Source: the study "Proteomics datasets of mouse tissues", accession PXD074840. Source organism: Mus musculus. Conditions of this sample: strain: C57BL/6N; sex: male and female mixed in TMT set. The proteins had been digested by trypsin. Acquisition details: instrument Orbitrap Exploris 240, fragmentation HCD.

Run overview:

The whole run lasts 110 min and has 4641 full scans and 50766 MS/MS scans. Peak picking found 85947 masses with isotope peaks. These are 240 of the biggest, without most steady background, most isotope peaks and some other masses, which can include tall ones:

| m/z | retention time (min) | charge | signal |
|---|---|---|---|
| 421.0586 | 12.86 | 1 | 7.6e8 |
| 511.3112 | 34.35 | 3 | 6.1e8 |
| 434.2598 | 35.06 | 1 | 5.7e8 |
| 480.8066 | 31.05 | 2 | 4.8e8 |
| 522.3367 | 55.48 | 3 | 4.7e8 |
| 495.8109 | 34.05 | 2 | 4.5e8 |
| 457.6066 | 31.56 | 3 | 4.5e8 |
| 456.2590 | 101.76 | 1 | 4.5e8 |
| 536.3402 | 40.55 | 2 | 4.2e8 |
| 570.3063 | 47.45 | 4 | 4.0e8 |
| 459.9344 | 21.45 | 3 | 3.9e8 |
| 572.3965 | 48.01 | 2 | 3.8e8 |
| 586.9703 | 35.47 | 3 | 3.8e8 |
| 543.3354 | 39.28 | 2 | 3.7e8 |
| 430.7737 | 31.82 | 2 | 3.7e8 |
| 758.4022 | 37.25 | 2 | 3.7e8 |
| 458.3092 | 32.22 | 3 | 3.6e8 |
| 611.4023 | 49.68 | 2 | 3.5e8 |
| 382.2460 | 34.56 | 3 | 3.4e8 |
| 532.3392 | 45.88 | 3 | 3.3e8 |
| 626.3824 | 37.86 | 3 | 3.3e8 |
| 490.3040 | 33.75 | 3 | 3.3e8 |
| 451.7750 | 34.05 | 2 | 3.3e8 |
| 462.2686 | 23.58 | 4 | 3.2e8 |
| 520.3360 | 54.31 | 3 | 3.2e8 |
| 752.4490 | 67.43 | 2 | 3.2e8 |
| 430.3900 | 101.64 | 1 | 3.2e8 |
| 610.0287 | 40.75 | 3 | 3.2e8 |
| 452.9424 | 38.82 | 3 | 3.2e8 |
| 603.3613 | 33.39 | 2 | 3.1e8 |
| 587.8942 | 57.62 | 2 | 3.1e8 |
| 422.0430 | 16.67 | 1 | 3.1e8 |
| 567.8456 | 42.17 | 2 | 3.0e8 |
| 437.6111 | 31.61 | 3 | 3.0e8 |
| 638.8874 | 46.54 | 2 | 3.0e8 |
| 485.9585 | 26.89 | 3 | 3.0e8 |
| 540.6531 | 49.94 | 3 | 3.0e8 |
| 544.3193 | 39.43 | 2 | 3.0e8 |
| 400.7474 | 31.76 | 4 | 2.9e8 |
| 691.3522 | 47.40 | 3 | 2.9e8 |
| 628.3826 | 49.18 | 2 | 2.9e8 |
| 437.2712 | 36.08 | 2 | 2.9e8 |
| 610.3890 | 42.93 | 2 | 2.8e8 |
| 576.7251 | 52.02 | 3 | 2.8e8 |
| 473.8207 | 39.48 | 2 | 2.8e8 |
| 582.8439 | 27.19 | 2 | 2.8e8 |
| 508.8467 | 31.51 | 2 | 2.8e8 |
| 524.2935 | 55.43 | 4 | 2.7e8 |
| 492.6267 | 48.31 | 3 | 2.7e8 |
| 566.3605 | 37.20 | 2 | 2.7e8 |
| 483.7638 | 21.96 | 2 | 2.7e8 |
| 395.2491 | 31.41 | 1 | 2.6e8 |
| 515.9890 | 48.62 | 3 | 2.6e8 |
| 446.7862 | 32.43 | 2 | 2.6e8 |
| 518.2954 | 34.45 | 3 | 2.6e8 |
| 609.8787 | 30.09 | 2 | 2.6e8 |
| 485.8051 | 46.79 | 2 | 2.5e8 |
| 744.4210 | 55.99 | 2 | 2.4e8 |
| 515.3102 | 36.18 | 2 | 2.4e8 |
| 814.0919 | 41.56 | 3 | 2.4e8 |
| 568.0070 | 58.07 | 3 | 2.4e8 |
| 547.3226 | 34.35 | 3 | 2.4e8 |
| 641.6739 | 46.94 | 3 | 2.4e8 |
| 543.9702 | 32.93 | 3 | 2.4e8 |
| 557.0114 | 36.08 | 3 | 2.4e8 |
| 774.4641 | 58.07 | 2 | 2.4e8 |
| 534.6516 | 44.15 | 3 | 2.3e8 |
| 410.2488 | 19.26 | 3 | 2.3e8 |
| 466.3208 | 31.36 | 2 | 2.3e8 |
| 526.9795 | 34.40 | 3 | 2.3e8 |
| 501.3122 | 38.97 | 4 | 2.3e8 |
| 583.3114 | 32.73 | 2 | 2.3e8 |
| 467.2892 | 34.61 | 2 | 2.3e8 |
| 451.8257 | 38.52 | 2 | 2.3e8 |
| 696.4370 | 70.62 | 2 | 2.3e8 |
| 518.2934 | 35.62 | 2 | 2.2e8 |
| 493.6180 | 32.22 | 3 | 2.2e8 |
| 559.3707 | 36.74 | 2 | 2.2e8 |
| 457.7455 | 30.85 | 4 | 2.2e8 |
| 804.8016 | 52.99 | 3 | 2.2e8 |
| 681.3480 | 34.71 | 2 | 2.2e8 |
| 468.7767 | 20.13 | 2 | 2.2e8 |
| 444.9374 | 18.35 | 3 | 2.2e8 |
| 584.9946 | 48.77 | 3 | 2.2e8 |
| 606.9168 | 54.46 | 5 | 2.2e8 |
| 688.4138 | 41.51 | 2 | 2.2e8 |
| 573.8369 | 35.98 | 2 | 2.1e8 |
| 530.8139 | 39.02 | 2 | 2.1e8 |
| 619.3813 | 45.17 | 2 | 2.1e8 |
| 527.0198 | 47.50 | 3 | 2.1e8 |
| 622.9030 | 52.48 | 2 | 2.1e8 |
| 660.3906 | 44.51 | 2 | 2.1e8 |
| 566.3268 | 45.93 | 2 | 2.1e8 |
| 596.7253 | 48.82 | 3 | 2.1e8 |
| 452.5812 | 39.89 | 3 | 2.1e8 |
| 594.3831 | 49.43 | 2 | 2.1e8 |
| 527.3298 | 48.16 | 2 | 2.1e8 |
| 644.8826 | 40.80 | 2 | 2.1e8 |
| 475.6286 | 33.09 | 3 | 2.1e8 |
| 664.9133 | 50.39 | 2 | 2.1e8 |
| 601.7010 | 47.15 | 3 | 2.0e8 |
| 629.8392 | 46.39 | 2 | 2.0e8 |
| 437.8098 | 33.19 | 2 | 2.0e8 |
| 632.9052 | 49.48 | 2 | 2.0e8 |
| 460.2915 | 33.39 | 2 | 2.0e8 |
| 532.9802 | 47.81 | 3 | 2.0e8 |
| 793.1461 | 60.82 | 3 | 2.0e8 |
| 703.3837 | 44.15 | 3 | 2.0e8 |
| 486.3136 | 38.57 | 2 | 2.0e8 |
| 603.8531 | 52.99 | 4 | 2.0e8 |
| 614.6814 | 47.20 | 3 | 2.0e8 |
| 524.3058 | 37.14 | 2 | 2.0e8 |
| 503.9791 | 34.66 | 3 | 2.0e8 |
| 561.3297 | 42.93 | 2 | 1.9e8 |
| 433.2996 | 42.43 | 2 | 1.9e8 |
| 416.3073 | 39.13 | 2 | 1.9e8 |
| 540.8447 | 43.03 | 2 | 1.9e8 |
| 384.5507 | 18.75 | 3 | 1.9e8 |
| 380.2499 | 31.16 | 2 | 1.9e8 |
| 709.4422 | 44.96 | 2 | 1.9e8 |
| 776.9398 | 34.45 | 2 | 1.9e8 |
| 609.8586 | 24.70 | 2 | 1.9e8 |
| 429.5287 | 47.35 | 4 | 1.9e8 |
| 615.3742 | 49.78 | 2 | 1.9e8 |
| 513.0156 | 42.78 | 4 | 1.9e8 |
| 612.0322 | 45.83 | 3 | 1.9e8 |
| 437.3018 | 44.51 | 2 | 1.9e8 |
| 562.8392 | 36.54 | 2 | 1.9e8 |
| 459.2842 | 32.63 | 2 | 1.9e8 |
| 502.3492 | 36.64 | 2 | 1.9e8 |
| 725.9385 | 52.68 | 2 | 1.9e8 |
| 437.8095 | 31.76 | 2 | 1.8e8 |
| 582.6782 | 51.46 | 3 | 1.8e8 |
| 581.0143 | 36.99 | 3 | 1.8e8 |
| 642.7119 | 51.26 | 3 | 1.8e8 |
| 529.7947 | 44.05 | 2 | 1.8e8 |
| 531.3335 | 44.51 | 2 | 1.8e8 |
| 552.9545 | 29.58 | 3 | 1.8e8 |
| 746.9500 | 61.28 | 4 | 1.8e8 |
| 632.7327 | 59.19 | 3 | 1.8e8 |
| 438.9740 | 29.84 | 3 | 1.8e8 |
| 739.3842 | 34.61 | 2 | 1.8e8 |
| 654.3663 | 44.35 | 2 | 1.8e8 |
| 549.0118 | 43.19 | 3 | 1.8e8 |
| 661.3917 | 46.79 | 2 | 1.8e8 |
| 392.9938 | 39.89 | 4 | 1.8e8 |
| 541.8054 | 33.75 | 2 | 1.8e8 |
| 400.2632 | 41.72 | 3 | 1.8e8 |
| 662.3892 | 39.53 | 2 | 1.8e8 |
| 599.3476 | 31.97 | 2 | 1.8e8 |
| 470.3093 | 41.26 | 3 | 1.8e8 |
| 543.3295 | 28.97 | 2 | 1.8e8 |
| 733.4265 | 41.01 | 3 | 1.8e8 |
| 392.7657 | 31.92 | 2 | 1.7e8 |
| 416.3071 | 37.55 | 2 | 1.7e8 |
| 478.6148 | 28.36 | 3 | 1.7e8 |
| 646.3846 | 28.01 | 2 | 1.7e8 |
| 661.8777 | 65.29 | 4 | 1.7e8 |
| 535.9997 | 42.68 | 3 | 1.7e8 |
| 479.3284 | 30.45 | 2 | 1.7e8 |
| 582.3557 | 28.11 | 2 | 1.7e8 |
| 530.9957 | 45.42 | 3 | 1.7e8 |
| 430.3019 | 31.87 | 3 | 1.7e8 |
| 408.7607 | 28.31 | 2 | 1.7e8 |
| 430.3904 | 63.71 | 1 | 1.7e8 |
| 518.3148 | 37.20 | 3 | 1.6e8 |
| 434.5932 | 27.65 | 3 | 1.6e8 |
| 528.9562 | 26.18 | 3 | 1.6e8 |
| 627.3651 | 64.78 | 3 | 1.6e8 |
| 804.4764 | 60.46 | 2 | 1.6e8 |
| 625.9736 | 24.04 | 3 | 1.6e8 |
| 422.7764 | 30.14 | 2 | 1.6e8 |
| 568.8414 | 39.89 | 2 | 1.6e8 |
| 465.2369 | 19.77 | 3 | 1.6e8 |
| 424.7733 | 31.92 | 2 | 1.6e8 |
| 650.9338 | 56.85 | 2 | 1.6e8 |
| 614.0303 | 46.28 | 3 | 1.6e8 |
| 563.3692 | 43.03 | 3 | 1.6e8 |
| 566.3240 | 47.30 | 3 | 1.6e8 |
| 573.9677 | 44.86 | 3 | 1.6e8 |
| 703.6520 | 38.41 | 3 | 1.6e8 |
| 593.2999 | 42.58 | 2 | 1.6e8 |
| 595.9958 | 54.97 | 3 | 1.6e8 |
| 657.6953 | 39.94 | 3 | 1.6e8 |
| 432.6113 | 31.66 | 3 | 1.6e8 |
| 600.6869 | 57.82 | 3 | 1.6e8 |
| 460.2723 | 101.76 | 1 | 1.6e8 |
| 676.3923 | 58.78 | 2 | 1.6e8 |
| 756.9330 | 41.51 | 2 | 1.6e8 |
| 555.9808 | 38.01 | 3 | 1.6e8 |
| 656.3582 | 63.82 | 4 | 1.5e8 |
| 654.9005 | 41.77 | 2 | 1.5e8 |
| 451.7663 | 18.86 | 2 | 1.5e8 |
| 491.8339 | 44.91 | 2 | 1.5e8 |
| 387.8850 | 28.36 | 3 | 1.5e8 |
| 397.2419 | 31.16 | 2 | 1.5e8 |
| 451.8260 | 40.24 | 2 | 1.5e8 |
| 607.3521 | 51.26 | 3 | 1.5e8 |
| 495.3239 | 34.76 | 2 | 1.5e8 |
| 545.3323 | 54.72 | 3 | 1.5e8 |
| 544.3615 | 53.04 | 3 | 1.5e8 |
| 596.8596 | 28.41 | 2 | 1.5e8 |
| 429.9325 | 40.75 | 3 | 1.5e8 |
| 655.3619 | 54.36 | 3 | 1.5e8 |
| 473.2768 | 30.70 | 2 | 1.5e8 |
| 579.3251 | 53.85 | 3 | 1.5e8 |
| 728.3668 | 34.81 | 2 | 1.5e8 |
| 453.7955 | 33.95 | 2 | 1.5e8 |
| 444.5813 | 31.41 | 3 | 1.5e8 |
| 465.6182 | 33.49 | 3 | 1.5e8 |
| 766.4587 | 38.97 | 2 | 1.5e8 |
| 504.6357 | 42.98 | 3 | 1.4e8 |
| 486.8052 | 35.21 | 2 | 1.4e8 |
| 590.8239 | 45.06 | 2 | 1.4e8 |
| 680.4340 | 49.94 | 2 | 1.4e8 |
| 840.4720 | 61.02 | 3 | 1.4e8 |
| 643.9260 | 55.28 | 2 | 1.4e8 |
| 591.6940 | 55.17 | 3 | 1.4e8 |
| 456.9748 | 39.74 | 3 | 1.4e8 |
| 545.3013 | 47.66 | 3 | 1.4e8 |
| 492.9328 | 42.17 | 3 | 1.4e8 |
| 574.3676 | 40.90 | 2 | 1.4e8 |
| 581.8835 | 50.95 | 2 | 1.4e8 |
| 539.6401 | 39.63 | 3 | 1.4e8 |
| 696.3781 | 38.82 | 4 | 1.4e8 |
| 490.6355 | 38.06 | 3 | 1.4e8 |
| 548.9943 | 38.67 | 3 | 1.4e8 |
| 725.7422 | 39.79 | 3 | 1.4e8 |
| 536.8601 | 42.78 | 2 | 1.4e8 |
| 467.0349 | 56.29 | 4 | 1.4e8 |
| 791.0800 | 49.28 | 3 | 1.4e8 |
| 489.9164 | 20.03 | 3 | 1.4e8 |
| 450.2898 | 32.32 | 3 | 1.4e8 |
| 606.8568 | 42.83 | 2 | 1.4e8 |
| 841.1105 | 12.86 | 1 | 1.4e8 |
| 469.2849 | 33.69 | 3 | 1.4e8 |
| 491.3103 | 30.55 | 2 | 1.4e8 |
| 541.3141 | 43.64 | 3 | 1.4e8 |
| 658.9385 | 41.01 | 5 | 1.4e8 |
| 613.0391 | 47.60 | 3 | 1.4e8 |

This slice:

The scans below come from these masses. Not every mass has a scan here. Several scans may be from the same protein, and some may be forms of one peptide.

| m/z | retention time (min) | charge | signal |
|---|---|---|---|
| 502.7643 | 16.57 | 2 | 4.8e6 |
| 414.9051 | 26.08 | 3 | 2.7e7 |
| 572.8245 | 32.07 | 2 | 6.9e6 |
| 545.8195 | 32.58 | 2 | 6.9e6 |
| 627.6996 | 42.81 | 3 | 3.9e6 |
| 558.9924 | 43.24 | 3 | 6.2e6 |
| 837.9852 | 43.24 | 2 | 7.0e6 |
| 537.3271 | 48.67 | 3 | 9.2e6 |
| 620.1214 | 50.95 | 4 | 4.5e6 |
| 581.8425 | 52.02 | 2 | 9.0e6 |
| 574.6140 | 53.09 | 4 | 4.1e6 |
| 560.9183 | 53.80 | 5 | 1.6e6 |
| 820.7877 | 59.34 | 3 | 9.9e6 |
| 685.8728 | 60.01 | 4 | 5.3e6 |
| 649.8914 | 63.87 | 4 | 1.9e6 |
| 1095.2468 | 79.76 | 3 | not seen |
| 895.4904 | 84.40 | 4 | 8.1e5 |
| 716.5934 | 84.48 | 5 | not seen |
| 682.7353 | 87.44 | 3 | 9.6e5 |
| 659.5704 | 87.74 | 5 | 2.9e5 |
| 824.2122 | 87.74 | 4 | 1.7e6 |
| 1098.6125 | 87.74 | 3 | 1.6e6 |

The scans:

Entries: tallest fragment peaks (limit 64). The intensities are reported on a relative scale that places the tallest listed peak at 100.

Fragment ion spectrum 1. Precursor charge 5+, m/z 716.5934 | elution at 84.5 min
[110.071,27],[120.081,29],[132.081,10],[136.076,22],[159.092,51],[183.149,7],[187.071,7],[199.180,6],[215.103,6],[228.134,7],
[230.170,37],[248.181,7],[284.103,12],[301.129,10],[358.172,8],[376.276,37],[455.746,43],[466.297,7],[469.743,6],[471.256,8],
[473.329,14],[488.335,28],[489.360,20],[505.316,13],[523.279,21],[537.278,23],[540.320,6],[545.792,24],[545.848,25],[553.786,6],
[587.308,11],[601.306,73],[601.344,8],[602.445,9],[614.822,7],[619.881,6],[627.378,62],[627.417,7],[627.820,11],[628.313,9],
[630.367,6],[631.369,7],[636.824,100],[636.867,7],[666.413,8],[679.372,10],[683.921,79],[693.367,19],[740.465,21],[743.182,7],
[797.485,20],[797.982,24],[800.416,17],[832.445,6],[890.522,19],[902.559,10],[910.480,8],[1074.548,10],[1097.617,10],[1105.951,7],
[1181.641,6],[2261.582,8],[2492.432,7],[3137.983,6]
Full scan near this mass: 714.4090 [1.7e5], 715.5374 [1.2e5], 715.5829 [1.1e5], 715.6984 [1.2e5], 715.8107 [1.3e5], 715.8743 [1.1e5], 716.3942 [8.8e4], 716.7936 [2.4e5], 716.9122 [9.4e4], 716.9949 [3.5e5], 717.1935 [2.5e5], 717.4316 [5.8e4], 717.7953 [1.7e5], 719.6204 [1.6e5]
Candidate: (+229.16)-VHTVEDYQAIVDAEWNILYDK(+229.16)LEK(+229.16) (very high, 99%)
Source protein: T-complex protein 1 subunit eta (Cct7, P80313)
Fragment ions: 110.07 Imm-H; 136.08 Imm-Y; 159.09 Imm-W; 187.07 int. DA; 215.10 int. VD; 228.13 int. NI; 230.17 cleaved tag; 301.13 int. WN; 376.28 y1; 455.75 b6^2; 466.30 b2; 488.34 y4^2; 505.32 y2; 537.28 b7^2; 545.85 y5^2; 601.31 b8^2; 627.38 y6^2; 627.82 b9-H2O^2; 628.31 b9-NH3^2; 636.82 b9^2; 666.41 b4; 683.92 y7^2; 693.37 b10^2; 740.47 y8^2; 797.49 y9^2; 797.98 y9^2 isotope; 800.42 b12^2; 890.52 y10^2; 910.48 b6; 1097.62 y14^2

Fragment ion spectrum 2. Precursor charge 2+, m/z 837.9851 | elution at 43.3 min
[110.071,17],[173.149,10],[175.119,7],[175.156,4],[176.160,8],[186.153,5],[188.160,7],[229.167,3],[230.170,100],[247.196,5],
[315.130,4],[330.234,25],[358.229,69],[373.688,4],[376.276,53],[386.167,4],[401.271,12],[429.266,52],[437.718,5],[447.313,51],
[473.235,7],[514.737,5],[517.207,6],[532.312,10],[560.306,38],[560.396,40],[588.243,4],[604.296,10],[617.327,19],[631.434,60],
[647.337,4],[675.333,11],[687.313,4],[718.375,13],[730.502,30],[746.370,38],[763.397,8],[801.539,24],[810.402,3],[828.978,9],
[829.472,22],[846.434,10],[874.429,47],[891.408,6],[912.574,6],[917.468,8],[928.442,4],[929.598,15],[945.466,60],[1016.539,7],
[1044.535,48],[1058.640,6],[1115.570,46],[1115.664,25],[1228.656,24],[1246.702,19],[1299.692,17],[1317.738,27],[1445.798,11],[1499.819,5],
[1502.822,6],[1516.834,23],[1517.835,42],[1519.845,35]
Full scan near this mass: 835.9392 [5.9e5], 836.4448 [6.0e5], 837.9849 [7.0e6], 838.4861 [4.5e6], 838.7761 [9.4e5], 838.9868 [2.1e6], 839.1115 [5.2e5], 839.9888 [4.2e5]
Candidate: (+229.16)-QAMGEQAVALAK(+229.16) (very high, 99%)
Source protein: Propionyl-CoA carboxylase alpha chain, mitochondrial (Pcca, Q91ZA3)
Fragment ions: 230.17 cleaved tag; 315.13 int. GEQ; 330.23 a1; 358.23 b1; 376.28 y1; 386.17 int. GEQA; 401.27 y6^2; 429.27 b2; 447.31 y2; 532.31 a3; 560.31 b3; 560.40 y3; 617.33 b4; 631.43 y4; 718.38 a5; 730.50 y5; 746.37 b5; 801.54 y6; 828.98 prec-H2O^2; 829.47 prec-NH3^2; 846.43 a6; 874.43 b6; 912.57 y7-NH3; 917.47 a7; 928.44 b7-NH3; 929.60 y7; 945.47 b7; 1016.54 a8; 1044.54 b8; 1058.64 y8; 1115.57 b9; 1115.66 y9; 1228.66 b10; 1246.70 y10; 1299.69 b11; 1317.74 y11

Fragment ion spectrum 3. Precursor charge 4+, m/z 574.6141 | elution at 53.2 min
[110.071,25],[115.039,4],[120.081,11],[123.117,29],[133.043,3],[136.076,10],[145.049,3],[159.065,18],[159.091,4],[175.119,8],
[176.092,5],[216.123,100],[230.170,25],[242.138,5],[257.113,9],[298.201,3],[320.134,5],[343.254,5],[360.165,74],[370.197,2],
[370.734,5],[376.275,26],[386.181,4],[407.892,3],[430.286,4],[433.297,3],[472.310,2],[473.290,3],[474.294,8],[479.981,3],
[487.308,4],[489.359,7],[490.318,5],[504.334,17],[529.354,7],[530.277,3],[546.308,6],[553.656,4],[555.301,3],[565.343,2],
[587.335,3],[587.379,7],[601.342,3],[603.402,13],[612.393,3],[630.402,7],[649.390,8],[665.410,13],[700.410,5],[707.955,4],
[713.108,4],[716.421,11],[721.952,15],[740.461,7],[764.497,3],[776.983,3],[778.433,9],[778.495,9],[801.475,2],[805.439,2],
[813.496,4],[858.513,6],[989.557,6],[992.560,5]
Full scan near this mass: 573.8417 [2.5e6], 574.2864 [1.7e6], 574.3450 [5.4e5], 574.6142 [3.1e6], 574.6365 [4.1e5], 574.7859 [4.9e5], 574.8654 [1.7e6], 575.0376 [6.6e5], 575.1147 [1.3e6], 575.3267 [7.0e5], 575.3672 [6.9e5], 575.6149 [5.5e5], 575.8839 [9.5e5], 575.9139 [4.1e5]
Candidate: (+229.16)-SLVTLDGGK(+229.16)LIHVQK(+229.16) (very high, 98%)
Source protein: Fatty acid-binding protein, heart (Fabp3, P11404)
Fragment ions: 110.07 Imm-H; 230.17 cleaved tag; 370.73 y4^2; 376.28 y1; 430.29 b2; 472.31 int. GGK(+229.16); 479.98 y9^3; 487.31 y2-NH3; 504.33 y2; 529.35 b3; 587.34 int. DGGK(+229.16); 603.40 y3; 612.39 b4-H2O; 630.40 b4; 665.41 b9^2; 721.95 b10^2; 740.46 y4; 776.98 y10^2; 778.50 b11^2; 858.51 b6

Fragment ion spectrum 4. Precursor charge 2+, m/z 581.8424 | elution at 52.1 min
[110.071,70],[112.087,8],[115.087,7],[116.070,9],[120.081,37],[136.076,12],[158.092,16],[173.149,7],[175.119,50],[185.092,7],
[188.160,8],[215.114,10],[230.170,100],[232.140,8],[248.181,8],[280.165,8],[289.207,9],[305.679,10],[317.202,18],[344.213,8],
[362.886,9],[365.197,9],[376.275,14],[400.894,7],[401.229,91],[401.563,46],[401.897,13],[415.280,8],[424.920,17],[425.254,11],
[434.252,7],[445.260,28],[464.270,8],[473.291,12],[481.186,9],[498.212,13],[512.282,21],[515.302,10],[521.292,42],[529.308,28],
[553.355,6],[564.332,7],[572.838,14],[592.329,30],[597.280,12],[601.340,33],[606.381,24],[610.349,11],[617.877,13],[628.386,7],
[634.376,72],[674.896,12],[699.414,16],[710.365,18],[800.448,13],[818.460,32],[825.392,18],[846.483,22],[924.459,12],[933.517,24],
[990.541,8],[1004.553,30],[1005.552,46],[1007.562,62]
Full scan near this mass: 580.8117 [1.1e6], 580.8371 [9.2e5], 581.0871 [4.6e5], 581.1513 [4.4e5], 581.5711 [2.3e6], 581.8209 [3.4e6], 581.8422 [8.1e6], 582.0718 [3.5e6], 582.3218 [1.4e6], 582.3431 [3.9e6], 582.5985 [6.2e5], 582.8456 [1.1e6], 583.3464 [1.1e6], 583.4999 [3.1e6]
Candidate: (+229.16)-SFGLPSIGR (very high, 99%)
Source protein: Propionyl-CoA carboxylase alpha chain, mitochondrial (Pcca, Q91ZA3)
Fragment ions: 112.09 Imm-R-NH3; 120.08 Imm-F; 158.09 y1-NH3; 175.12 y1; 215.11 y2-NH3; 230.17 cleaved tag; 232.14 y2; 289.21 a1; 317.20 b1; 464.27 b2; 512.28 y5-NH3; 521.29 b3; 529.31 y5; 572.84 prec-H2O^2; 606.38 a4; 634.38 b4; 699.41 y7; 800.45 b6-H2O; 818.46 b6; 846.48 y8

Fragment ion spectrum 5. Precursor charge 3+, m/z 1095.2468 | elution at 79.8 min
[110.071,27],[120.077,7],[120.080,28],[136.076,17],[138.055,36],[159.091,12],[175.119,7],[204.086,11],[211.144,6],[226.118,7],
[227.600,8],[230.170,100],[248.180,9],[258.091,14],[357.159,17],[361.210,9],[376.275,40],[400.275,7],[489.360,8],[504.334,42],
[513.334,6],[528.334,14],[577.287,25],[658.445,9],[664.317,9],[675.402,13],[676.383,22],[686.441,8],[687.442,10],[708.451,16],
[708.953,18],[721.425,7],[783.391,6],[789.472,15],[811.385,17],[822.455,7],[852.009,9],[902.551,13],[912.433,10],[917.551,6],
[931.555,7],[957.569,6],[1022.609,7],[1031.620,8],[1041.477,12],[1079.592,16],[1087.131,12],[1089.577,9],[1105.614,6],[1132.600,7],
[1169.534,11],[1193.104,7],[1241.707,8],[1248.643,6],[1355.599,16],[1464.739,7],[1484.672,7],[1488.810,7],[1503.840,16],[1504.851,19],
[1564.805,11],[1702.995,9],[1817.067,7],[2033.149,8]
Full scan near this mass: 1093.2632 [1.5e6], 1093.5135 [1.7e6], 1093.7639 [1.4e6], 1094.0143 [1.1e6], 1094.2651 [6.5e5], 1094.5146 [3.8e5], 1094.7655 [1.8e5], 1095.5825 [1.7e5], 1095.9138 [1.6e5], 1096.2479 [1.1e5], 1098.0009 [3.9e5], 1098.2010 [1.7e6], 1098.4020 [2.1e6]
Candidate: none found

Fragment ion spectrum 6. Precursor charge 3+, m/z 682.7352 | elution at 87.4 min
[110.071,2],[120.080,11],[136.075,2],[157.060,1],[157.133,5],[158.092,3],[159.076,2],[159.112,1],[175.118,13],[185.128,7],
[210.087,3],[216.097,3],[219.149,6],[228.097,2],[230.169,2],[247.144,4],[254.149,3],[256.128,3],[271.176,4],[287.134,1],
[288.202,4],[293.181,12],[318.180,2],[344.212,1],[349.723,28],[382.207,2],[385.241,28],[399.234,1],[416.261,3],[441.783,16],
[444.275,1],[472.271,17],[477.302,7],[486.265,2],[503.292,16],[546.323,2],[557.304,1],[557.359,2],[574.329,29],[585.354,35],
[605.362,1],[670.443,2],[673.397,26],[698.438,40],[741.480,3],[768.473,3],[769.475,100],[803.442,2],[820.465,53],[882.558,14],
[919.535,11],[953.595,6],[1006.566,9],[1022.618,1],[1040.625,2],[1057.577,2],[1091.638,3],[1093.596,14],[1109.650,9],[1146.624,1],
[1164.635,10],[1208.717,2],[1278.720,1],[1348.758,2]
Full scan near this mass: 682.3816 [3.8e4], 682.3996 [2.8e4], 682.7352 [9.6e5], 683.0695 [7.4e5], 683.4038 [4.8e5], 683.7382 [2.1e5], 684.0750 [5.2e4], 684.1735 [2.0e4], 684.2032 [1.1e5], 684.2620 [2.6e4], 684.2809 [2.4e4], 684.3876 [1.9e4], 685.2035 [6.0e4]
Candidate: (+229.16)-NQLLAIASSVFVASQLR (very high, 99%)
Source protein: Propionyl-CoA carboxylase alpha chain, mitochondrial (Pcca, Q91ZA3)
Fragment ions: 120.08 Imm-F; 157.13 int. LA-CO; 158.09 y1-NH3; 159.08 int. AS; 175.12 y1; 185.13 int. LA; 216.10 int. SQ; 219.15 int. VF-CO; 230.17 cleaved tag; 247.14 int. VF; 271.18 y2-NH3; 287.13 int. ASQ; 288.20 y2; 318.18 int. FVA; 344.21 b1; 399.23 y3-NH3; 416.26 y3; 444.28 a2; 472.27 b2; 486.27 y4-NH3; 503.29 y4; 557.30 y5-NH3; 557.36 a3; 574.33 y5; 585.35 b3; 670.44 a4; 673.40 y6; 698.44 b4; 741.48 a5; 769.48 b5; 803.44 y7-NH3; 820.47 y7; 882.56 b6; 919.54 y8; 953.60 b7; 1006.57 y9; 1022.62 b8-H2O; 1040.63 b8; 1093.60 y10; 1109.65 b9-H2O; 1146.62 y11-H2O; 1164.64 y11; 1208.72 b10-H2O; 1348.76 y13

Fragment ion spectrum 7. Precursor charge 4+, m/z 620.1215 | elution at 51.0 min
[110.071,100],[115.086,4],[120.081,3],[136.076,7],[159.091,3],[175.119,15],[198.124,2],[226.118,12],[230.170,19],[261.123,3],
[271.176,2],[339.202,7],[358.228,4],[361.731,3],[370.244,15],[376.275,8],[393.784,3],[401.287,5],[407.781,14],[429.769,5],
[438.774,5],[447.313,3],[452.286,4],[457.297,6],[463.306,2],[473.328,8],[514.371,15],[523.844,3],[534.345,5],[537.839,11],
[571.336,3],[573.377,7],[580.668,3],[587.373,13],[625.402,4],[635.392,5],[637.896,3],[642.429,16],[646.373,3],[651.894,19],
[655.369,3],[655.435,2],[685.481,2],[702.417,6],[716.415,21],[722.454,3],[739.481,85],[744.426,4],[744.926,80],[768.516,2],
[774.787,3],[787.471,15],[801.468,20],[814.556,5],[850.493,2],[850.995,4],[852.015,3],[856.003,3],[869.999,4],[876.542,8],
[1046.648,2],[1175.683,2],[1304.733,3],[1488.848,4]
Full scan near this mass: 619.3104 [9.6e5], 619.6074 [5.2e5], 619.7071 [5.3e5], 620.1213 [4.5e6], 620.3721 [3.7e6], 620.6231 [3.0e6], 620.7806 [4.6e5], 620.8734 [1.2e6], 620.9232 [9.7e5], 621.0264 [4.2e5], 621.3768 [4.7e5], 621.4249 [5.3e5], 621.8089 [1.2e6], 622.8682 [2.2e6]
Candidate: (+229.16)-QVK(+229.16)PYVEEGLHPQIIIR (very high, 99%)
Source protein: T-complex protein 1 subunit eta (Cct7, P80313)
Fragment ions: 110.07 Imm-H; 136.08 Imm-Y; 175.12 y1; 198.12 int. PQ-CO; 226.12 int. PQ; 230.17 cleaved tag; 261.12 int. PY; 271.18 y2-NH3; 339.20 int. PQI; 358.23 b1; 361.73 y6-NH3^2; 370.24 y6^2; 401.29 y3; 407.78 b3^2; 438.77 y7^2; 452.29 int. PQII; 457.30 b2; 514.37 y4; 537.84 b5^2; 587.37 b6^2; 625.40 y5-NH3; 642.43 y5; 651.89 b7^2; 655.37 b13^3; 716.42 b8^2; 722.45 y6-NH3; 739.48 y6; 744.93 b9^2; 801.47 b10^2; 814.56 b3; 870.00 b11^2; 876.54 y7; 1046.65 y9; 1175.68 y10; 1304.73 y11; 1488.85 b9

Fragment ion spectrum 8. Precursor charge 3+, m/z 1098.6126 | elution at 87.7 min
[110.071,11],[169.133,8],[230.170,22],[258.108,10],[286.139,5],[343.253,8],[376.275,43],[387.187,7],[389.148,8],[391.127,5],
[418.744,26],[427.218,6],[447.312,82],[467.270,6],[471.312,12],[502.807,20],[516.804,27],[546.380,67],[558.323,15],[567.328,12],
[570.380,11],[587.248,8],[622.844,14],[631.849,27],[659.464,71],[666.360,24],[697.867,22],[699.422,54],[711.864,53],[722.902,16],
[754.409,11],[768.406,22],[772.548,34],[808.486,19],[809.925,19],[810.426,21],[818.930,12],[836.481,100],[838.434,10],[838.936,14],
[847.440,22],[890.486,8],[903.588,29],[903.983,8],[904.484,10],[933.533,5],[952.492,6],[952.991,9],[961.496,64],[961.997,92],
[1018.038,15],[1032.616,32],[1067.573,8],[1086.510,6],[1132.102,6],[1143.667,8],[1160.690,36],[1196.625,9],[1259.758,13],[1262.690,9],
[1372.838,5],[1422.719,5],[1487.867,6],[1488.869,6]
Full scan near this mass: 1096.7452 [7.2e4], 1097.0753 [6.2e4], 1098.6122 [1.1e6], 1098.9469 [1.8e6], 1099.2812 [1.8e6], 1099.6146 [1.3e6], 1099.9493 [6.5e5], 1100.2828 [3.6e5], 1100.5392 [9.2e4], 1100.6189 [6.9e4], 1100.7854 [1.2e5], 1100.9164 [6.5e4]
Candidate: (+229.16)-LQVEHPVTEC(+57.02)ITGLDLVQEMILVAK(+229.16) (very high, 99%)
Source protein: Propionyl-CoA carboxylase alpha chain, mitochondrial (Pcca, Q91ZA3)
Fragment ions: 110.07 Imm-H; 230.17 cleaved tag; 258.11 int. QE; 286.14 int. GLD; 343.25 b1; 376.28 y1; 387.19 int. TGLD; 389.15 int. QEM; 391.13 int. TEC(+57.02); 418.74 b5^2; 427.22 int. PVTE; 447.31 y2; 467.27 b6^2; 471.31 b2; 516.80 b7^2; 546.38 y3; 558.32 b8-H2O^2; 567.33 b8^2; 570.38 b3; 587.25 int. PVTEC(+57.02); 622.84 b9-H2O^2; 631.85 b9^2; 659.46 y4; 699.42 b4; 711.86 b10^2; 768.41 b11^2; 772.55 y5; 808.49 a5; 809.93 b12-H2O^2; 810.43 b12-H2O^2 isotope; 818.93 b12^2; 836.48 b5; 838.43 b13-H2O^2; 838.94 b13-H2O^2 isotope; 847.44 b13^2; 903.59 y6; 903.98 b14^2; 904.48 b14^2 isotope; 933.53 b6; 952.49 b15-H2O^2; 952.99 b15-NH3^2; 961.50 b15^2; 962.00 b15^2 isotope; 1018.04 b16^2; 1067.57 b17^2; 1143.67 y8-NH3; 1160.69 y8; 1259.76 y9; 1262.69 b9; 1372.84 y10; 1422.72 b10; 1487.87 y11; 1488.87 y11 isotope

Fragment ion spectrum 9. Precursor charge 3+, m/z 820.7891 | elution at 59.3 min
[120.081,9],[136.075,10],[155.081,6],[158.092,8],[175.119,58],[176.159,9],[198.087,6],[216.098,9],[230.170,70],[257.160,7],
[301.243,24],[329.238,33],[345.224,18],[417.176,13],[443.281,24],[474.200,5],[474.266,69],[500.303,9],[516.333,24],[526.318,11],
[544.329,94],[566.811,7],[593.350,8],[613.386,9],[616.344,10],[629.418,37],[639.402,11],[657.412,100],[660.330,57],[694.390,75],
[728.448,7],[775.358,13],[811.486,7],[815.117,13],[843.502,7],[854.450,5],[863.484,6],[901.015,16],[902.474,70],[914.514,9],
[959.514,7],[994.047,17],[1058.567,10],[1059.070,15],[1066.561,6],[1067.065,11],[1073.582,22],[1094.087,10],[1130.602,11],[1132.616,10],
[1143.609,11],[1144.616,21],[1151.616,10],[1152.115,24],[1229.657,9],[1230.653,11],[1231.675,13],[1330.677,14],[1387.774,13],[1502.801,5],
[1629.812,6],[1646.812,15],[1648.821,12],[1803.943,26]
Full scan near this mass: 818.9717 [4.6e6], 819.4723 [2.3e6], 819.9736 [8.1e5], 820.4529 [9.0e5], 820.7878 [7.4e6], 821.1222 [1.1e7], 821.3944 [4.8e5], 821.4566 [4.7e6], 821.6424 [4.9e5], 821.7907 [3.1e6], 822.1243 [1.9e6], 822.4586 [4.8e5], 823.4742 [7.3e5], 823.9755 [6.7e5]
Candidate: (+229.16)-VNTIPGFDGVVK(+229.16)DADEAVR (very high, 99%)
Source protein: Propionyl-CoA carboxylase alpha chain, mitochondrial (Pcca, Q91ZA3)
Fragment ions: 120.08 Imm-F; 155.08 int. PG; 158.09 y1-NH3; 175.12 y1; 198.09 int. NT-H2O; 216.10 int. NT; 230.17 cleaved tag; 257.16 y2-NH3; 301.24 a1; 329.24 b1; 345.22 y3; 417.18 int. PGFD; 443.28 b2; 474.20 int. PGFDG; 474.27 y4; 516.33 a3; 526.32 b3-H2O; 544.33 b3; 566.81 y8^2; 616.34 y9^2; 629.42 a4; 639.40 b4-H2O; 657.41 b4; 660.33 y6; 694.39 y11^2; 775.36 y7; 811.49 b6; 815.12 prec-NH3^3; 843.50 b12^2; 901.02 b13^2; 902.47 y15^2; 994.05 b15^2; 1058.57 b16^2; 1059.07 b16^2 isotope; 1066.56 y18^2; 1067.07 y18^2 isotope; 1073.58 b8; 1094.09 b17^2; 1130.60 b9; 1132.62 y8; 1231.68 y9; 1387.77 y11; 1502.80 y12; 1803.94 y15

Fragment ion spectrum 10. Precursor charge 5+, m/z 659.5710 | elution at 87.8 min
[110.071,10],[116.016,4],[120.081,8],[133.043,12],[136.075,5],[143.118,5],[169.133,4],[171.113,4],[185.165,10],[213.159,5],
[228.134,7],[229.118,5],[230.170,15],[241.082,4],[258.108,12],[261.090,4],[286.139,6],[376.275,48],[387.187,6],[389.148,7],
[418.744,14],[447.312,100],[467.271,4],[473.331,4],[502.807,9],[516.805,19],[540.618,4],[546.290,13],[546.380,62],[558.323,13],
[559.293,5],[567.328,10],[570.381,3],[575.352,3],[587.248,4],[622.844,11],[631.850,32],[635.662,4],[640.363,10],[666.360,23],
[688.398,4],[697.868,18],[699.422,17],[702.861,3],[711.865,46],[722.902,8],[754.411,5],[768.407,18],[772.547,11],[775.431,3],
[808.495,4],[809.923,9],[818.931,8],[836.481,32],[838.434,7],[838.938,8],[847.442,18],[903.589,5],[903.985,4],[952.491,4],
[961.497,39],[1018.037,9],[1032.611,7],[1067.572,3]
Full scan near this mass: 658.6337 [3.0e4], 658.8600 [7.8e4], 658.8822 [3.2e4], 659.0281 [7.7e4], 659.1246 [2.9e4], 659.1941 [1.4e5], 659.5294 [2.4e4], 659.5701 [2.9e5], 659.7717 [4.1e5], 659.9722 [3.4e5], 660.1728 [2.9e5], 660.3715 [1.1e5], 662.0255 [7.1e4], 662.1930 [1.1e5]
Same neutral mass as scan 8, at another charge and at about the same time. The peaks in common include that scan's b15^2, b16^2, b17^2, y1, y2, y3, y5 and y6.
Candidate: (+229.16)-LQVEHPVTEC(+57.02)ITGLDLVQEMILVAK(+229.16) (very high, 99%)
Source protein: Propionyl-CoA carboxylase alpha chain, mitochondrial (Pcca, Q91ZA3)
Fragment ions: 110.07 Imm-H; 133.04 Imm-C(cam); 143.12 int. GL-CO; 171.11 int. GL; 185.17 int. LV-CO; 213.16 int. LV; 228.13 int. QV; 229.12 int. VE; 230.17 cleaved tag; 258.11 int. QE; 261.09 int. EM; 286.14 int. GLD; 376.28 y1; 387.19 int. TGLD; 389.15 int. QEM; 418.74 b5^2; 447.31 y2; 467.27 b6^2; 516.81 b7^2; 546.38 y3; 558.32 b8-H2O^2; 567.33 b8^2; 570.38 b3; 587.25 int. PVTEC(+57.02); 622.84 b9-H2O^2; 631.85 b9^2; 699.42 b4; 702.86 b10-H2O^2; 711.87 b10^2; 768.41 b11^2; 772.55 y5; 809.92 b12-H2O^2; 818.93 b12^2; 836.48 b5; 838.43 b13-H2O^2; 838.94 b13-H2O^2 isotope; 847.44 b13^2; 903.59 y6; 903.99 b14^2; 952.49 b15-H2O^2; 961.50 b15^2; 1018.04 b16^2; 1032.61 b7; 1067.57 b17^2

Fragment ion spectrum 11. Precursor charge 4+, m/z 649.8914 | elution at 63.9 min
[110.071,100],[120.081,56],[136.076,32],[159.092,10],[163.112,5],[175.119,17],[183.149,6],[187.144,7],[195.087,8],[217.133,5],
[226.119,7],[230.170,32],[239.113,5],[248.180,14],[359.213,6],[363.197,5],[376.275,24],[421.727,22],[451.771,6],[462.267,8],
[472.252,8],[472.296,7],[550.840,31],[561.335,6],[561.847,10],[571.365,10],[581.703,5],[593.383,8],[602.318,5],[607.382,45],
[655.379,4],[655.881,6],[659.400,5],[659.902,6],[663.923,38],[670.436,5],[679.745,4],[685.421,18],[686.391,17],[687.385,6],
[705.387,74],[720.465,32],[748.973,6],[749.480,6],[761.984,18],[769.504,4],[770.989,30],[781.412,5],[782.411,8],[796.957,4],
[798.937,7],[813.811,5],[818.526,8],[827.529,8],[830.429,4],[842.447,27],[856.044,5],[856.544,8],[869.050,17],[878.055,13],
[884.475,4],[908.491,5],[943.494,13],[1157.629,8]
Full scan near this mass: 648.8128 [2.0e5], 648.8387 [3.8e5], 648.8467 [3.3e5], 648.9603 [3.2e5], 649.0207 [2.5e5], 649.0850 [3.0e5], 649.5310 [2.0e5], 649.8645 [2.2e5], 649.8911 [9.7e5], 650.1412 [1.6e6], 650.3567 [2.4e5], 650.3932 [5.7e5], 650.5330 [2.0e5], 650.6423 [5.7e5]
Candidate: (+229.16)-ELVDGK(+229.16)LILTLTHGSVVSTR (very high, 99%)
Source protein: Fatty acid-binding protein, heart (Fabp3, P11404)
Fragment ions: 110.07 Imm-H; 175.12 y1; 195.09 int. HG; 230.17 cleaved tag; 239.11 int. TH; 359.21 b1; 363.20 y3; 421.73 y8^2; 462.27 y4; 472.25 y9^2; 472.30 b2; 550.84 b6^2; 561.34 y5; 571.37 b3; 607.38 b7^2; 663.92 b8^2; 686.39 b4; 687.39 y7-H2O; 705.39 y7; 720.47 b9^2; 761.98 b10-H2O^2; 770.99 b10^2; 818.53 b11-H2O^2; 827.53 b11^2; 842.45 y8; 869.05 b12-H2O^2; 878.06 b12^2; 943.49 y9; 1157.63 y11

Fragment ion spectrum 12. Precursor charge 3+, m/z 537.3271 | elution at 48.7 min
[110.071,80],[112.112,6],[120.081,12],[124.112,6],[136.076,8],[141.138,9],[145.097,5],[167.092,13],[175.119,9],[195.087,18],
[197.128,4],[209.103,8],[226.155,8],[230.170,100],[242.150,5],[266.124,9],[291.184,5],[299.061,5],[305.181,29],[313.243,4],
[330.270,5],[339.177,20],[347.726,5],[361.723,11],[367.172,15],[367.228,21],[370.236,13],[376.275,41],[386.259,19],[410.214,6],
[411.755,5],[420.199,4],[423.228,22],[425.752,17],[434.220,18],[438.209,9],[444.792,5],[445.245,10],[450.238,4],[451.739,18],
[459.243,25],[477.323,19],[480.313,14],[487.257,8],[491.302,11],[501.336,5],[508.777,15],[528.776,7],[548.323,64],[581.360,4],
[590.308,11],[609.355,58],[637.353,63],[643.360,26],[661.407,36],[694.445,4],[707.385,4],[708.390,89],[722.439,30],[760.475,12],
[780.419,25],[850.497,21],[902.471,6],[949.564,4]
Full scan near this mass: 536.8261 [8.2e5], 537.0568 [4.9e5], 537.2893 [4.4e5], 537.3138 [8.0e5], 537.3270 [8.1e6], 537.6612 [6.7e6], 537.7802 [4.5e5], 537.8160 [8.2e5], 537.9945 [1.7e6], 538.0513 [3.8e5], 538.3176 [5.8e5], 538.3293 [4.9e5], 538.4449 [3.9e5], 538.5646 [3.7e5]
Candidate: (+229.16)-HIEIQVLGDK(+229.16) (very high, 99%)
Source protein: Propionyl-CoA carboxylase alpha chain, mitochondrial (Pcca, Q91ZA3)
Fragment ions: 110.07 Imm-H; 230.17 cleaved tag; 305.18 b3^2; 361.72 b4^2; 367.23 b1; 376.28 y1; 425.75 b5^2; 480.31 b2; 491.30 y2; 548.32 y3; 581.36 a3; 609.36 b3; 661.41 y4; 694.45 a4; 722.44 b4; 760.48 y5; 850.50 b5; 949.56 b6

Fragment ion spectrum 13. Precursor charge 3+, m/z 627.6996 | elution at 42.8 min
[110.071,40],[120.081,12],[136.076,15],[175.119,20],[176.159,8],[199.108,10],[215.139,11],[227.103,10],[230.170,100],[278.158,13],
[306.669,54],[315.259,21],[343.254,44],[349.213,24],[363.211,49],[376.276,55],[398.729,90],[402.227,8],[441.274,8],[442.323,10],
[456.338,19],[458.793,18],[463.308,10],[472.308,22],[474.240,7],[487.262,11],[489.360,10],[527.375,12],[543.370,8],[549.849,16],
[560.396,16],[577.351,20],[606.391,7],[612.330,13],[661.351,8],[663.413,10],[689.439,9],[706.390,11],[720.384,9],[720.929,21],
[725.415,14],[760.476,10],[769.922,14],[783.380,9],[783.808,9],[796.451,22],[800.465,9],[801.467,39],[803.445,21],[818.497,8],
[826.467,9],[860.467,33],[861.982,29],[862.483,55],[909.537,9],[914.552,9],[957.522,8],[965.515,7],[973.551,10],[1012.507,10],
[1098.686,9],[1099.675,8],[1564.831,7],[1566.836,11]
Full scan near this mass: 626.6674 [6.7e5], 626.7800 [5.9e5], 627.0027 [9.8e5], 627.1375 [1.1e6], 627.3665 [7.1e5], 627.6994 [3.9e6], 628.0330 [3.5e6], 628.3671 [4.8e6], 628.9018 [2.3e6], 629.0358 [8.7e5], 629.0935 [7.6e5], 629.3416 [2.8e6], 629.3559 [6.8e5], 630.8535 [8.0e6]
Candidate: (+229.16)-LVTYGSDRAEALK(+229.16) (very high, 99%)
Source protein: Propionyl-CoA carboxylase alpha chain, mitochondrial (Pcca, Q91ZA3)
Fragment ions: 136.08 Imm-Y; 230.17 cleaved tag; 315.26 a1; 343.25 b1; 376.28 y1; 442.32 b2; 458.79 y6^2; 489.36 y2; 543.37 b3; 560.40 y3; 661.35 b10^2; 689.44 y4; 720.38 y11^2; 760.48 y5; 769.92 y12^2; 965.52 b7

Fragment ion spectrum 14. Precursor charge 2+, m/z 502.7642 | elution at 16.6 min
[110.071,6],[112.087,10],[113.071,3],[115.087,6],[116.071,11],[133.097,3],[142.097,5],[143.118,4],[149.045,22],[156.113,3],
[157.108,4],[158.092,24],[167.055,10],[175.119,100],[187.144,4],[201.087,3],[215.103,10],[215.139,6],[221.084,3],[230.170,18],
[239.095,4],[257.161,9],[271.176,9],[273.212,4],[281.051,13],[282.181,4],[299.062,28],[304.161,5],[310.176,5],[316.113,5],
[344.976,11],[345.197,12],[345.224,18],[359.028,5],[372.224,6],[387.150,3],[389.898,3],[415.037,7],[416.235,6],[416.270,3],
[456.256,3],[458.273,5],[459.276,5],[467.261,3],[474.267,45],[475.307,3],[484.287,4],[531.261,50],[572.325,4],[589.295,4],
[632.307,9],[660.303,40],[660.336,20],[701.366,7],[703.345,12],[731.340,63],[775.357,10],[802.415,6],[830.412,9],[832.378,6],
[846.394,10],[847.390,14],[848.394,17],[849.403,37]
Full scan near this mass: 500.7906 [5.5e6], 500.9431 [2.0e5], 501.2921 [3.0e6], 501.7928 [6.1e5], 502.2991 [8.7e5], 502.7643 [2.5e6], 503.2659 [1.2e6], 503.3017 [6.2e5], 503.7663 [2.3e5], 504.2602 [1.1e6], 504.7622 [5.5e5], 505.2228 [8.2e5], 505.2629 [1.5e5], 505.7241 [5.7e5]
Compared with scan 9, the neutral mass is about 1455.83 Da lighter. Recurring here: that scan's y1, y3, y4 and y6.
Candidate: (+229.16)-DADEAVR (very high, 99%)
Source protein: Propionyl-CoA carboxylase alpha chain, mitochondrial (Pcca, Q91ZA3)
Fragment ions: 112.09 Imm-R-NH3; 157.11 y1-H2O; 158.09 y1-NH3; 175.12 y1; 201.09 int. EA; 230.17 cleaved tag; 257.16 y2-NH3; 316.11 int. ADE; 345.20 b1; 345.22 y3; 387.15 int. ADEA; 416.24 b2; 456.26 y4-H2O; 474.27 y4; 531.26 b3; 589.30 y5; 632.31 a4; 660.30 b4; 660.34 y6; 703.35 a5; 731.34 b5; 802.42 a6; 830.41 b6

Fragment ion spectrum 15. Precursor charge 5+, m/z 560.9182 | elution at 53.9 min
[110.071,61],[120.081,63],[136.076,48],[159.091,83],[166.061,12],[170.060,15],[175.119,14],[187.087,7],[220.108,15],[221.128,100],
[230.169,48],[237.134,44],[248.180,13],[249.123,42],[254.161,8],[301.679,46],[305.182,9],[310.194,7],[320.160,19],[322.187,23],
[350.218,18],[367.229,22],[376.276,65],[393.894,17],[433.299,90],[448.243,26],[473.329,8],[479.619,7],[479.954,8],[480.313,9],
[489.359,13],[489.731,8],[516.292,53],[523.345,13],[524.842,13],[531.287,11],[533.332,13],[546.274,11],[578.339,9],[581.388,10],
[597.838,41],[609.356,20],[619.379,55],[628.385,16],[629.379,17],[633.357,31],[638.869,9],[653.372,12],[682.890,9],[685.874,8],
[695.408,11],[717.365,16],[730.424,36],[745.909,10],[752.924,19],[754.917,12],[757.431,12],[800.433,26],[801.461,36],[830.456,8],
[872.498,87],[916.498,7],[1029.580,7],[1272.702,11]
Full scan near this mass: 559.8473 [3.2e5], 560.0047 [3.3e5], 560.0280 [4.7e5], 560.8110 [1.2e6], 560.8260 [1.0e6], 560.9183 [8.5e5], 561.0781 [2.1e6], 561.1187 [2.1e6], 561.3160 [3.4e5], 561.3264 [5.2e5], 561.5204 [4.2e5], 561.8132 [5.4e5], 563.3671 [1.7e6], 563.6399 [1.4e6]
Against scan 12, this peptide measures about 1190.60 Da heavier. The peaks in common include that scan's b1, b2, b3 and b3^2.
Candidate: (+229.16)-HIEIQVLGDK(+229.16)HGNALWLNER (high, 90%)
Source protein: Propionyl-CoA carboxylase alpha chain, mitochondrial (Pcca, Q91ZA3)
Fragment ions: 110.07 Imm-H; 159.09 Imm-W; 175.12 y1; 230.17 cleaved tag; 305.18 b3^2; 367.23 b1; 480.31 b2; 531.29 y4; 609.36 b3; 695.41 b15^3; 717.37 y5; 757.43 b16^3; 830.46 y6

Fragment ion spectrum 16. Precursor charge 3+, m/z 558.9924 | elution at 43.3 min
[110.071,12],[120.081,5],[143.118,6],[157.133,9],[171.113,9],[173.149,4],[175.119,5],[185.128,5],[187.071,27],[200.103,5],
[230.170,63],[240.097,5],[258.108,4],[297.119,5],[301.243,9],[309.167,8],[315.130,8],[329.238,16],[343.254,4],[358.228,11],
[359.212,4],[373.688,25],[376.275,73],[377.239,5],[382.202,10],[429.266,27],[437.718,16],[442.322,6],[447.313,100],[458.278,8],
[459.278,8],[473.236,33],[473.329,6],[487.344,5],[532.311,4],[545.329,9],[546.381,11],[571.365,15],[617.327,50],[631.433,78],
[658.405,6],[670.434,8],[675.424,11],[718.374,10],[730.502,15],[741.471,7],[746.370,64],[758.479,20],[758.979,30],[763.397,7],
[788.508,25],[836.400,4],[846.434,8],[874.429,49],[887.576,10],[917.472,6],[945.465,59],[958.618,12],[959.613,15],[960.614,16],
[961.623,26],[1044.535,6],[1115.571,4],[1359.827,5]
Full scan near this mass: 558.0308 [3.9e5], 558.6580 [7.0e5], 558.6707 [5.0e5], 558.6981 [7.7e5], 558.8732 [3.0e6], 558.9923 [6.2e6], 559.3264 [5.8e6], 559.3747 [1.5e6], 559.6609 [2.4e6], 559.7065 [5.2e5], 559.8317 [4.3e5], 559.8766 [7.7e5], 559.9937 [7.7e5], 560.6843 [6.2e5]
The same neutral mass as scan 2, at another charge and at about the same time. The peaks in common include that scan's b6, b7, b8, b9, y1, y2, y4 and y5.
Candidate: (+229.16)-QAMGEQAVALAK(+229.16) (very high, 99%)
Source protein: Propionyl-CoA carboxylase alpha chain, mitochondrial (Pcca, Q91ZA3)
Fragment ions: 143.12 int. AV-CO; 157.13 int. AL-CO; 171.11 int. AV; 185.13 int. AL; 187.07 int. GE; 200.10 int. QA; 230.17 cleaved tag; 240.10 int. EQ-H2O; 258.11 int. EQ; 297.12 int. GEQ-H2O; 315.13 int. GEQ; 358.23 b1; 376.28 y1; 429.27 b2; 447.31 y2; 532.31 a3; 617.33 b4; 631.43 y4; 718.37 a5; 730.50 y5; 746.37 b5; 846.43 a6; 874.43 b6; 917.47 a7; 945.47 b7; 1044.54 b8; 1115.57 b9

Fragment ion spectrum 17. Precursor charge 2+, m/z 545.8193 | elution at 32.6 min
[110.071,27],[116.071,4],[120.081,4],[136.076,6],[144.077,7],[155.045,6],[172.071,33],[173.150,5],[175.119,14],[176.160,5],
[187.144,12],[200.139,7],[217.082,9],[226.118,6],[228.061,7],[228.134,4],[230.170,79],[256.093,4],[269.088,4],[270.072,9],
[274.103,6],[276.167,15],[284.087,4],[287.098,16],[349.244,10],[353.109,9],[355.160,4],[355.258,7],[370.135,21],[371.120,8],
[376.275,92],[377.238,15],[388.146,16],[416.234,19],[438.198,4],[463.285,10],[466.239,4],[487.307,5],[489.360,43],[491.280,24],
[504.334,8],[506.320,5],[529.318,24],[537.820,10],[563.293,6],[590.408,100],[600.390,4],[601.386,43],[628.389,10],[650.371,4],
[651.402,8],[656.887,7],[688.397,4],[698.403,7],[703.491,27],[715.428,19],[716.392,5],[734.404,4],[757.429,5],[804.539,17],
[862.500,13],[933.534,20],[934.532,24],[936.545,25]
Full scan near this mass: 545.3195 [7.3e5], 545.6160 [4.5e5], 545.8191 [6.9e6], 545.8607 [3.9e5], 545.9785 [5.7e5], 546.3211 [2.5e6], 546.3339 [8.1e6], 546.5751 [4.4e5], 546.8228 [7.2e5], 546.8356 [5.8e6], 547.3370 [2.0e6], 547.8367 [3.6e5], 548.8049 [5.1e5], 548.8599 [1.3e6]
Candidate: NGDTITIK(+229.16) (very high, 99%)
Source protein: Fatty acid-binding protein, heart (Fabp3, P11404)
Fragment ions: 144.08 a2; 155.05 b2-NH3; 172.07 b2; 217.08 int. DT; 230.17 cleaved tag; 256.09 int. GDT-H2O; 269.09 b3-H2O; 270.07 b3-NH3; 274.10 int. GDT; 287.10 b3; 370.14 b4-H2O; 371.12 b4-NH3; 376.28 y1; 388.15 b4; 489.36 y2; 590.41 y3; 703.49 y4; 804.54 y5

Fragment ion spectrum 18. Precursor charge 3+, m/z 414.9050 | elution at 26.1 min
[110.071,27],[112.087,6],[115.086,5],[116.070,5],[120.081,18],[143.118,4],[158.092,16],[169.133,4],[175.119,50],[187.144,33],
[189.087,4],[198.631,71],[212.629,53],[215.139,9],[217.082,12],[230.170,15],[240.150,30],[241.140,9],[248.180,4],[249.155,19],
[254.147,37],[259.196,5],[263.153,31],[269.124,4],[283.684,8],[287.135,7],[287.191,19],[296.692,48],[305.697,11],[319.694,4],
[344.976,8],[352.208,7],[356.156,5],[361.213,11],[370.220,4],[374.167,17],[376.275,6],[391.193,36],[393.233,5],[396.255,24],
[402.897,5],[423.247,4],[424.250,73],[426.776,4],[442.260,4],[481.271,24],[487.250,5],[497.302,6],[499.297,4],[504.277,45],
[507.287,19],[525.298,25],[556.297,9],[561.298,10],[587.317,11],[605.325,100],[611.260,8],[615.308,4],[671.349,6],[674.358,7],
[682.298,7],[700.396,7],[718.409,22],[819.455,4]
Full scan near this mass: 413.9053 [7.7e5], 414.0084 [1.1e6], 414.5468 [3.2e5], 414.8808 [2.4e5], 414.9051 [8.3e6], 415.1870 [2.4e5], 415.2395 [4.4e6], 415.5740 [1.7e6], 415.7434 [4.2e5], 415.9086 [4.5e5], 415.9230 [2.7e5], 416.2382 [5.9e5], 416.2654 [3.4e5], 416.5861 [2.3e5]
Candidate: (+229.16)-GHTLTLSER (very high, 99%)
Source protein: Propionyl-CoA carboxylase alpha chain, mitochondrial (Pcca, Q91ZA3)
Fragment ions: 110.07 Imm-H; 112.09 Imm-R-NH3; 158.09 y1-NH3; 175.12 y1; 187.14 int. TL-CO; 189.09 int. SE-CO; 212.63 b2^2; 215.14 int. TL; 217.08 int. SE; 230.17 cleaved tag; 254.15 b3-H2O^2; 259.20 a1; 263.15 b3^2; 287.14 y2-NH3; 287.19 b1; 319.69 b4^2; 361.21 b5-H2O^2; 370.22 b5^2; 374.17 y3-NH3; 391.19 y3; 396.26 a2; 424.25 b2; 487.25 y4-NH3; 497.30 a3; 504.28 y4; 507.29 b3-H2O; 525.30 b3; 587.32 y5-H2O; 605.33 y5; 700.40 y6-H2O; 718.41 y6; 819.46 y7

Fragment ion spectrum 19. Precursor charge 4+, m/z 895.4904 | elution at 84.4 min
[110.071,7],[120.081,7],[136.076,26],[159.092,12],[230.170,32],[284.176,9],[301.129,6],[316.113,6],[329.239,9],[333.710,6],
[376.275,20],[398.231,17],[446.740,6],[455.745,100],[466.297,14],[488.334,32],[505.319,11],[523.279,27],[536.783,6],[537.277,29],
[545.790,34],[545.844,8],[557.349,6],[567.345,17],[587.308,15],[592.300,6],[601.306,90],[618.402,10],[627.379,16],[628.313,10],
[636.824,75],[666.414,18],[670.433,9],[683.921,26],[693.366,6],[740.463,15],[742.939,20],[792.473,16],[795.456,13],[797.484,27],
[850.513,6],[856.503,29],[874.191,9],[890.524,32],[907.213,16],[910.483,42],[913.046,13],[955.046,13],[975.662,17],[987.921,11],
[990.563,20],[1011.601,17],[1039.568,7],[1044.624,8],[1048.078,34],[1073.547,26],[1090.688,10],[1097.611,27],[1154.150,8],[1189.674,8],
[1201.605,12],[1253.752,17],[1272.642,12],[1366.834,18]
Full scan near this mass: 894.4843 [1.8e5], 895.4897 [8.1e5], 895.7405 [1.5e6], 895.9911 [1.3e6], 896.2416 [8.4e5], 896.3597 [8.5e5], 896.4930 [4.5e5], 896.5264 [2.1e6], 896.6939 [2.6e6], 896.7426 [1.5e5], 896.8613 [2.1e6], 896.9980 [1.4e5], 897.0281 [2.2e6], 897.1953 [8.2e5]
The same neutral mass as scan 1, at another charge and at about the same time. Recurring here: that scan's y4^2, y5^2, y6^2, y7^2, y8^2, y9^2, y10^2 and y14^2.
Candidate: (+229.16)-VHTVEDYQAIVDAEWNILYDK(+229.16)LEK(+229.16) (very high, 99%)
Source protein: T-complex protein 1 subunit eta (Cct7, P80313)
Fragment ions: 110.07 Imm-H; 136.08 Imm-Y; 159.09 Imm-W; 230.17 cleaved tag; 284.18 b3^2; 301.13 int. WN; 316.11 int. DAE; 329.24 b1; 333.71 b4^2; 376.28 y1; 398.23 b5^2; 446.74 b6-H2O^2; 455.75 b6^2; 466.30 b2; 488.33 y4^2; 505.32 y2; 537.28 b7^2; 545.84 y5^2; 567.35 b3; 592.30 b8-H2O^2; 601.31 b8^2; 618.40 y3; 627.38 y6^2; 628.31 b9-NH3^2; 636.82 b9^2; 666.41 b4; 683.92 y7^2; 693.37 b10^2; 740.46 y8^2; 795.46 b5; 797.48 y9^2; 890.52 y10^2; 910.48 b6; 955.05 y11^2; 975.66 y4; 990.56 y12^2; 1039.57 y13-NH3^2; 1048.08 y13^2; 1073.55 b7; 1090.69 y5; 1097.61 y14^2; 1154.15 y15^2; 1189.67 y16^2; 1201.61 b8; 1253.75 y6; 1272.64 b9; 1366.83 y7

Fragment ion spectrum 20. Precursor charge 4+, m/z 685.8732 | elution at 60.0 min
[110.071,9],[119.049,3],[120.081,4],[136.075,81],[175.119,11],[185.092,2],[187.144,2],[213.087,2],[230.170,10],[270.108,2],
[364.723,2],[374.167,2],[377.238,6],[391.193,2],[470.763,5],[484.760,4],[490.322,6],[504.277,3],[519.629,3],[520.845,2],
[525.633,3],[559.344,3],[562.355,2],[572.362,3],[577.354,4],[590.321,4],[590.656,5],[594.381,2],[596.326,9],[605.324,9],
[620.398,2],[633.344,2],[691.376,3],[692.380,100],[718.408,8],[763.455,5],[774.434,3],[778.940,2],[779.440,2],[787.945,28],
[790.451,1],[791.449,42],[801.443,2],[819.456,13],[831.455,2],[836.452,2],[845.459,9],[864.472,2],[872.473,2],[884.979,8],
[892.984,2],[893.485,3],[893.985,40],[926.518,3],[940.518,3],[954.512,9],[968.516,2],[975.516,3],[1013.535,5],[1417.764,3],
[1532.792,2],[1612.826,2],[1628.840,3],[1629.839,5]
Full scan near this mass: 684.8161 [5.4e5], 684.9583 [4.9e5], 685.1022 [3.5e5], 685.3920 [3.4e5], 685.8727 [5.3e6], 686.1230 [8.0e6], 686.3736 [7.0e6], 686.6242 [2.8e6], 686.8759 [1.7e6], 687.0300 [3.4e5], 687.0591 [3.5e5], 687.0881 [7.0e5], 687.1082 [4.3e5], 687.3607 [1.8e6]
Compared with scan 18, the neutral mass is about 1497.77 Da heavier. Recurring here: that scan's y1, y3, y4, y5, y6 and y7.
Candidate: (+229.16)-FLSDVYPDGFK(+229.16)GHTLTLSER (very high, 99%)
Source protein: Propionyl-CoA carboxylase alpha chain, mitochondrial (Pcca, Q91ZA3)
Fragment ions: 110.07 Imm-H; 120.08 Imm-F; 136.08 Imm-Y; 175.12 y1; 185.09 int. PD-CO; 213.09 int. PD; 230.17 cleaved tag; 270.11 int. PDG; 374.17 y3-NH3; 377.24 b1; 391.19 y3; 490.32 b2; 504.28 y4; 525.63 y12^3; 559.34 b3-H2O; 562.36 int. GFK(+229.16); 577.35 b3; 596.33 y14^3; 605.32 y5; 692.38 b4; 718.41 y6; 763.46 a5; 774.43 int. PDGFK(+229.16); 778.94 y12-H2O^2; 779.44 y12-H2O^2 isotope; 787.95 y12^2; 791.45 b5; 801.44 y7-H2O; 819.46 y7; 831.46 int. PDGFK(+229.16)G; 836.45 y13-H2O^2; 845.46 y13^2; 864.47 b11^2; 884.98 y14-H2O^2; 892.98 b12^2; 893.49 b12^2 isotope; 893.99 y14^2; 926.52 a6; 954.51 b6; 975.52 y15^2; 1013.54 y9

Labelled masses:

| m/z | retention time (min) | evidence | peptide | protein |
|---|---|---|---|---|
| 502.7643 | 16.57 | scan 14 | (+229.16)-DADEAVR | Pcca |
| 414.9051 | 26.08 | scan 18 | (+229.16)-GHTLTLSER | Pcca |
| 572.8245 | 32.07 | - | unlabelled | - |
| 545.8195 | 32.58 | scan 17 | NGDTITIK(+229.16) | Fabp3 |
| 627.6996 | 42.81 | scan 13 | (+229.16)-LVTYGSDRAEALK(+229.16) | Pcca |
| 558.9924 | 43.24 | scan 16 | (+229.16)-QAMGEQAVALAK(+229.16) | Pcca |
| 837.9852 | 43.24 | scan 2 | (+229.16)-QAMGEQAVALAK(+229.16) | Pcca |
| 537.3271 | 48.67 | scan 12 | (+229.16)-HIEIQVLGDK(+229.16) | Pcca |
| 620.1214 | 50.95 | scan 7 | (+229.16)-QVK(+229.16)PYVEEGLHPQIIIR | Cct7 |
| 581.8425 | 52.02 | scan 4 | (+229.16)-SFGLPSIGR | Pcca |
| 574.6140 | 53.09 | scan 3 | (+229.16)-SLVTLDGGK(+229.16)LIHVQK(+229.16) | Fabp3 |
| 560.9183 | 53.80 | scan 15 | (+229.16)-HIEIQVLGDK(+229.16)HGNALWLNER | Pcca |
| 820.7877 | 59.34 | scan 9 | (+229.16)-VNTIPGFDGVVK(+229.16)DADEAVR | Pcca |
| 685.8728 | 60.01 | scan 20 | (+229.16)-FLSDVYPDGFK(+229.16)GHTLTLSER | Pcca |
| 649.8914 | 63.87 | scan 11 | (+229.16)-ELVDGK(+229.16)LILTLTHGSVVSTR | Fabp3 |
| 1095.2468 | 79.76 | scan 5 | unlabelled | - |
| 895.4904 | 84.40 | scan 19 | (+229.16)-VHTVEDYQAIVDAEWNILYDK(+229.16)LEK(+229.16) | Cct7 |
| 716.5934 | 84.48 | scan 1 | (+229.16)-VHTVEDYQAIVDAEWNILYDK(+229.16)LEK(+229.16) | Cct7 |
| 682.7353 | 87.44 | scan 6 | (+229.16)-NQLLAIASSVFVASQLR | Pcca |
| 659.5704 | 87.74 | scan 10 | (+229.16)-LQVEHPVTEC(+57.02)ITGLDLVQEMILVAK(+229.16) | Pcca |
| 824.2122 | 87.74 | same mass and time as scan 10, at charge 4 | (+229.16)-LQVEHPVTEC(+57.02)ITGLDLVQEMILVAK(+229.16) | Pcca |
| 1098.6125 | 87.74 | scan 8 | (+229.16)-LQVEHPVTEC(+57.02)ITGLDLVQEMILVAK(+229.16) | Pcca |

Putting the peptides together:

- Scans 1, 7 and 19: 2 peptides of T-complex protein 1 subunit eta (Cct7, P80313). These scans cover residues 107-123 and 257-280 of its 544 residues.
- Scans 2, 4, 6, 8, 9, 10, 12, 13, 14, 15, 16, 18 and 20: 11 peptides of Propionyl-CoA carboxylase alpha chain, mitochondrial (Pcca, Q91ZA3). These scans cover residues 185-203, 265-284, 310-321, 350-374, 404-412, 448-460 and 499-535 of its 724 residues.
- Scans 3, 11 and 17: 3 peptides of Fatty acid-binding protein, heart (Fabp3, P11404). These scans cover residues 46-53, 83-97 and 108-127 of its 133 residues.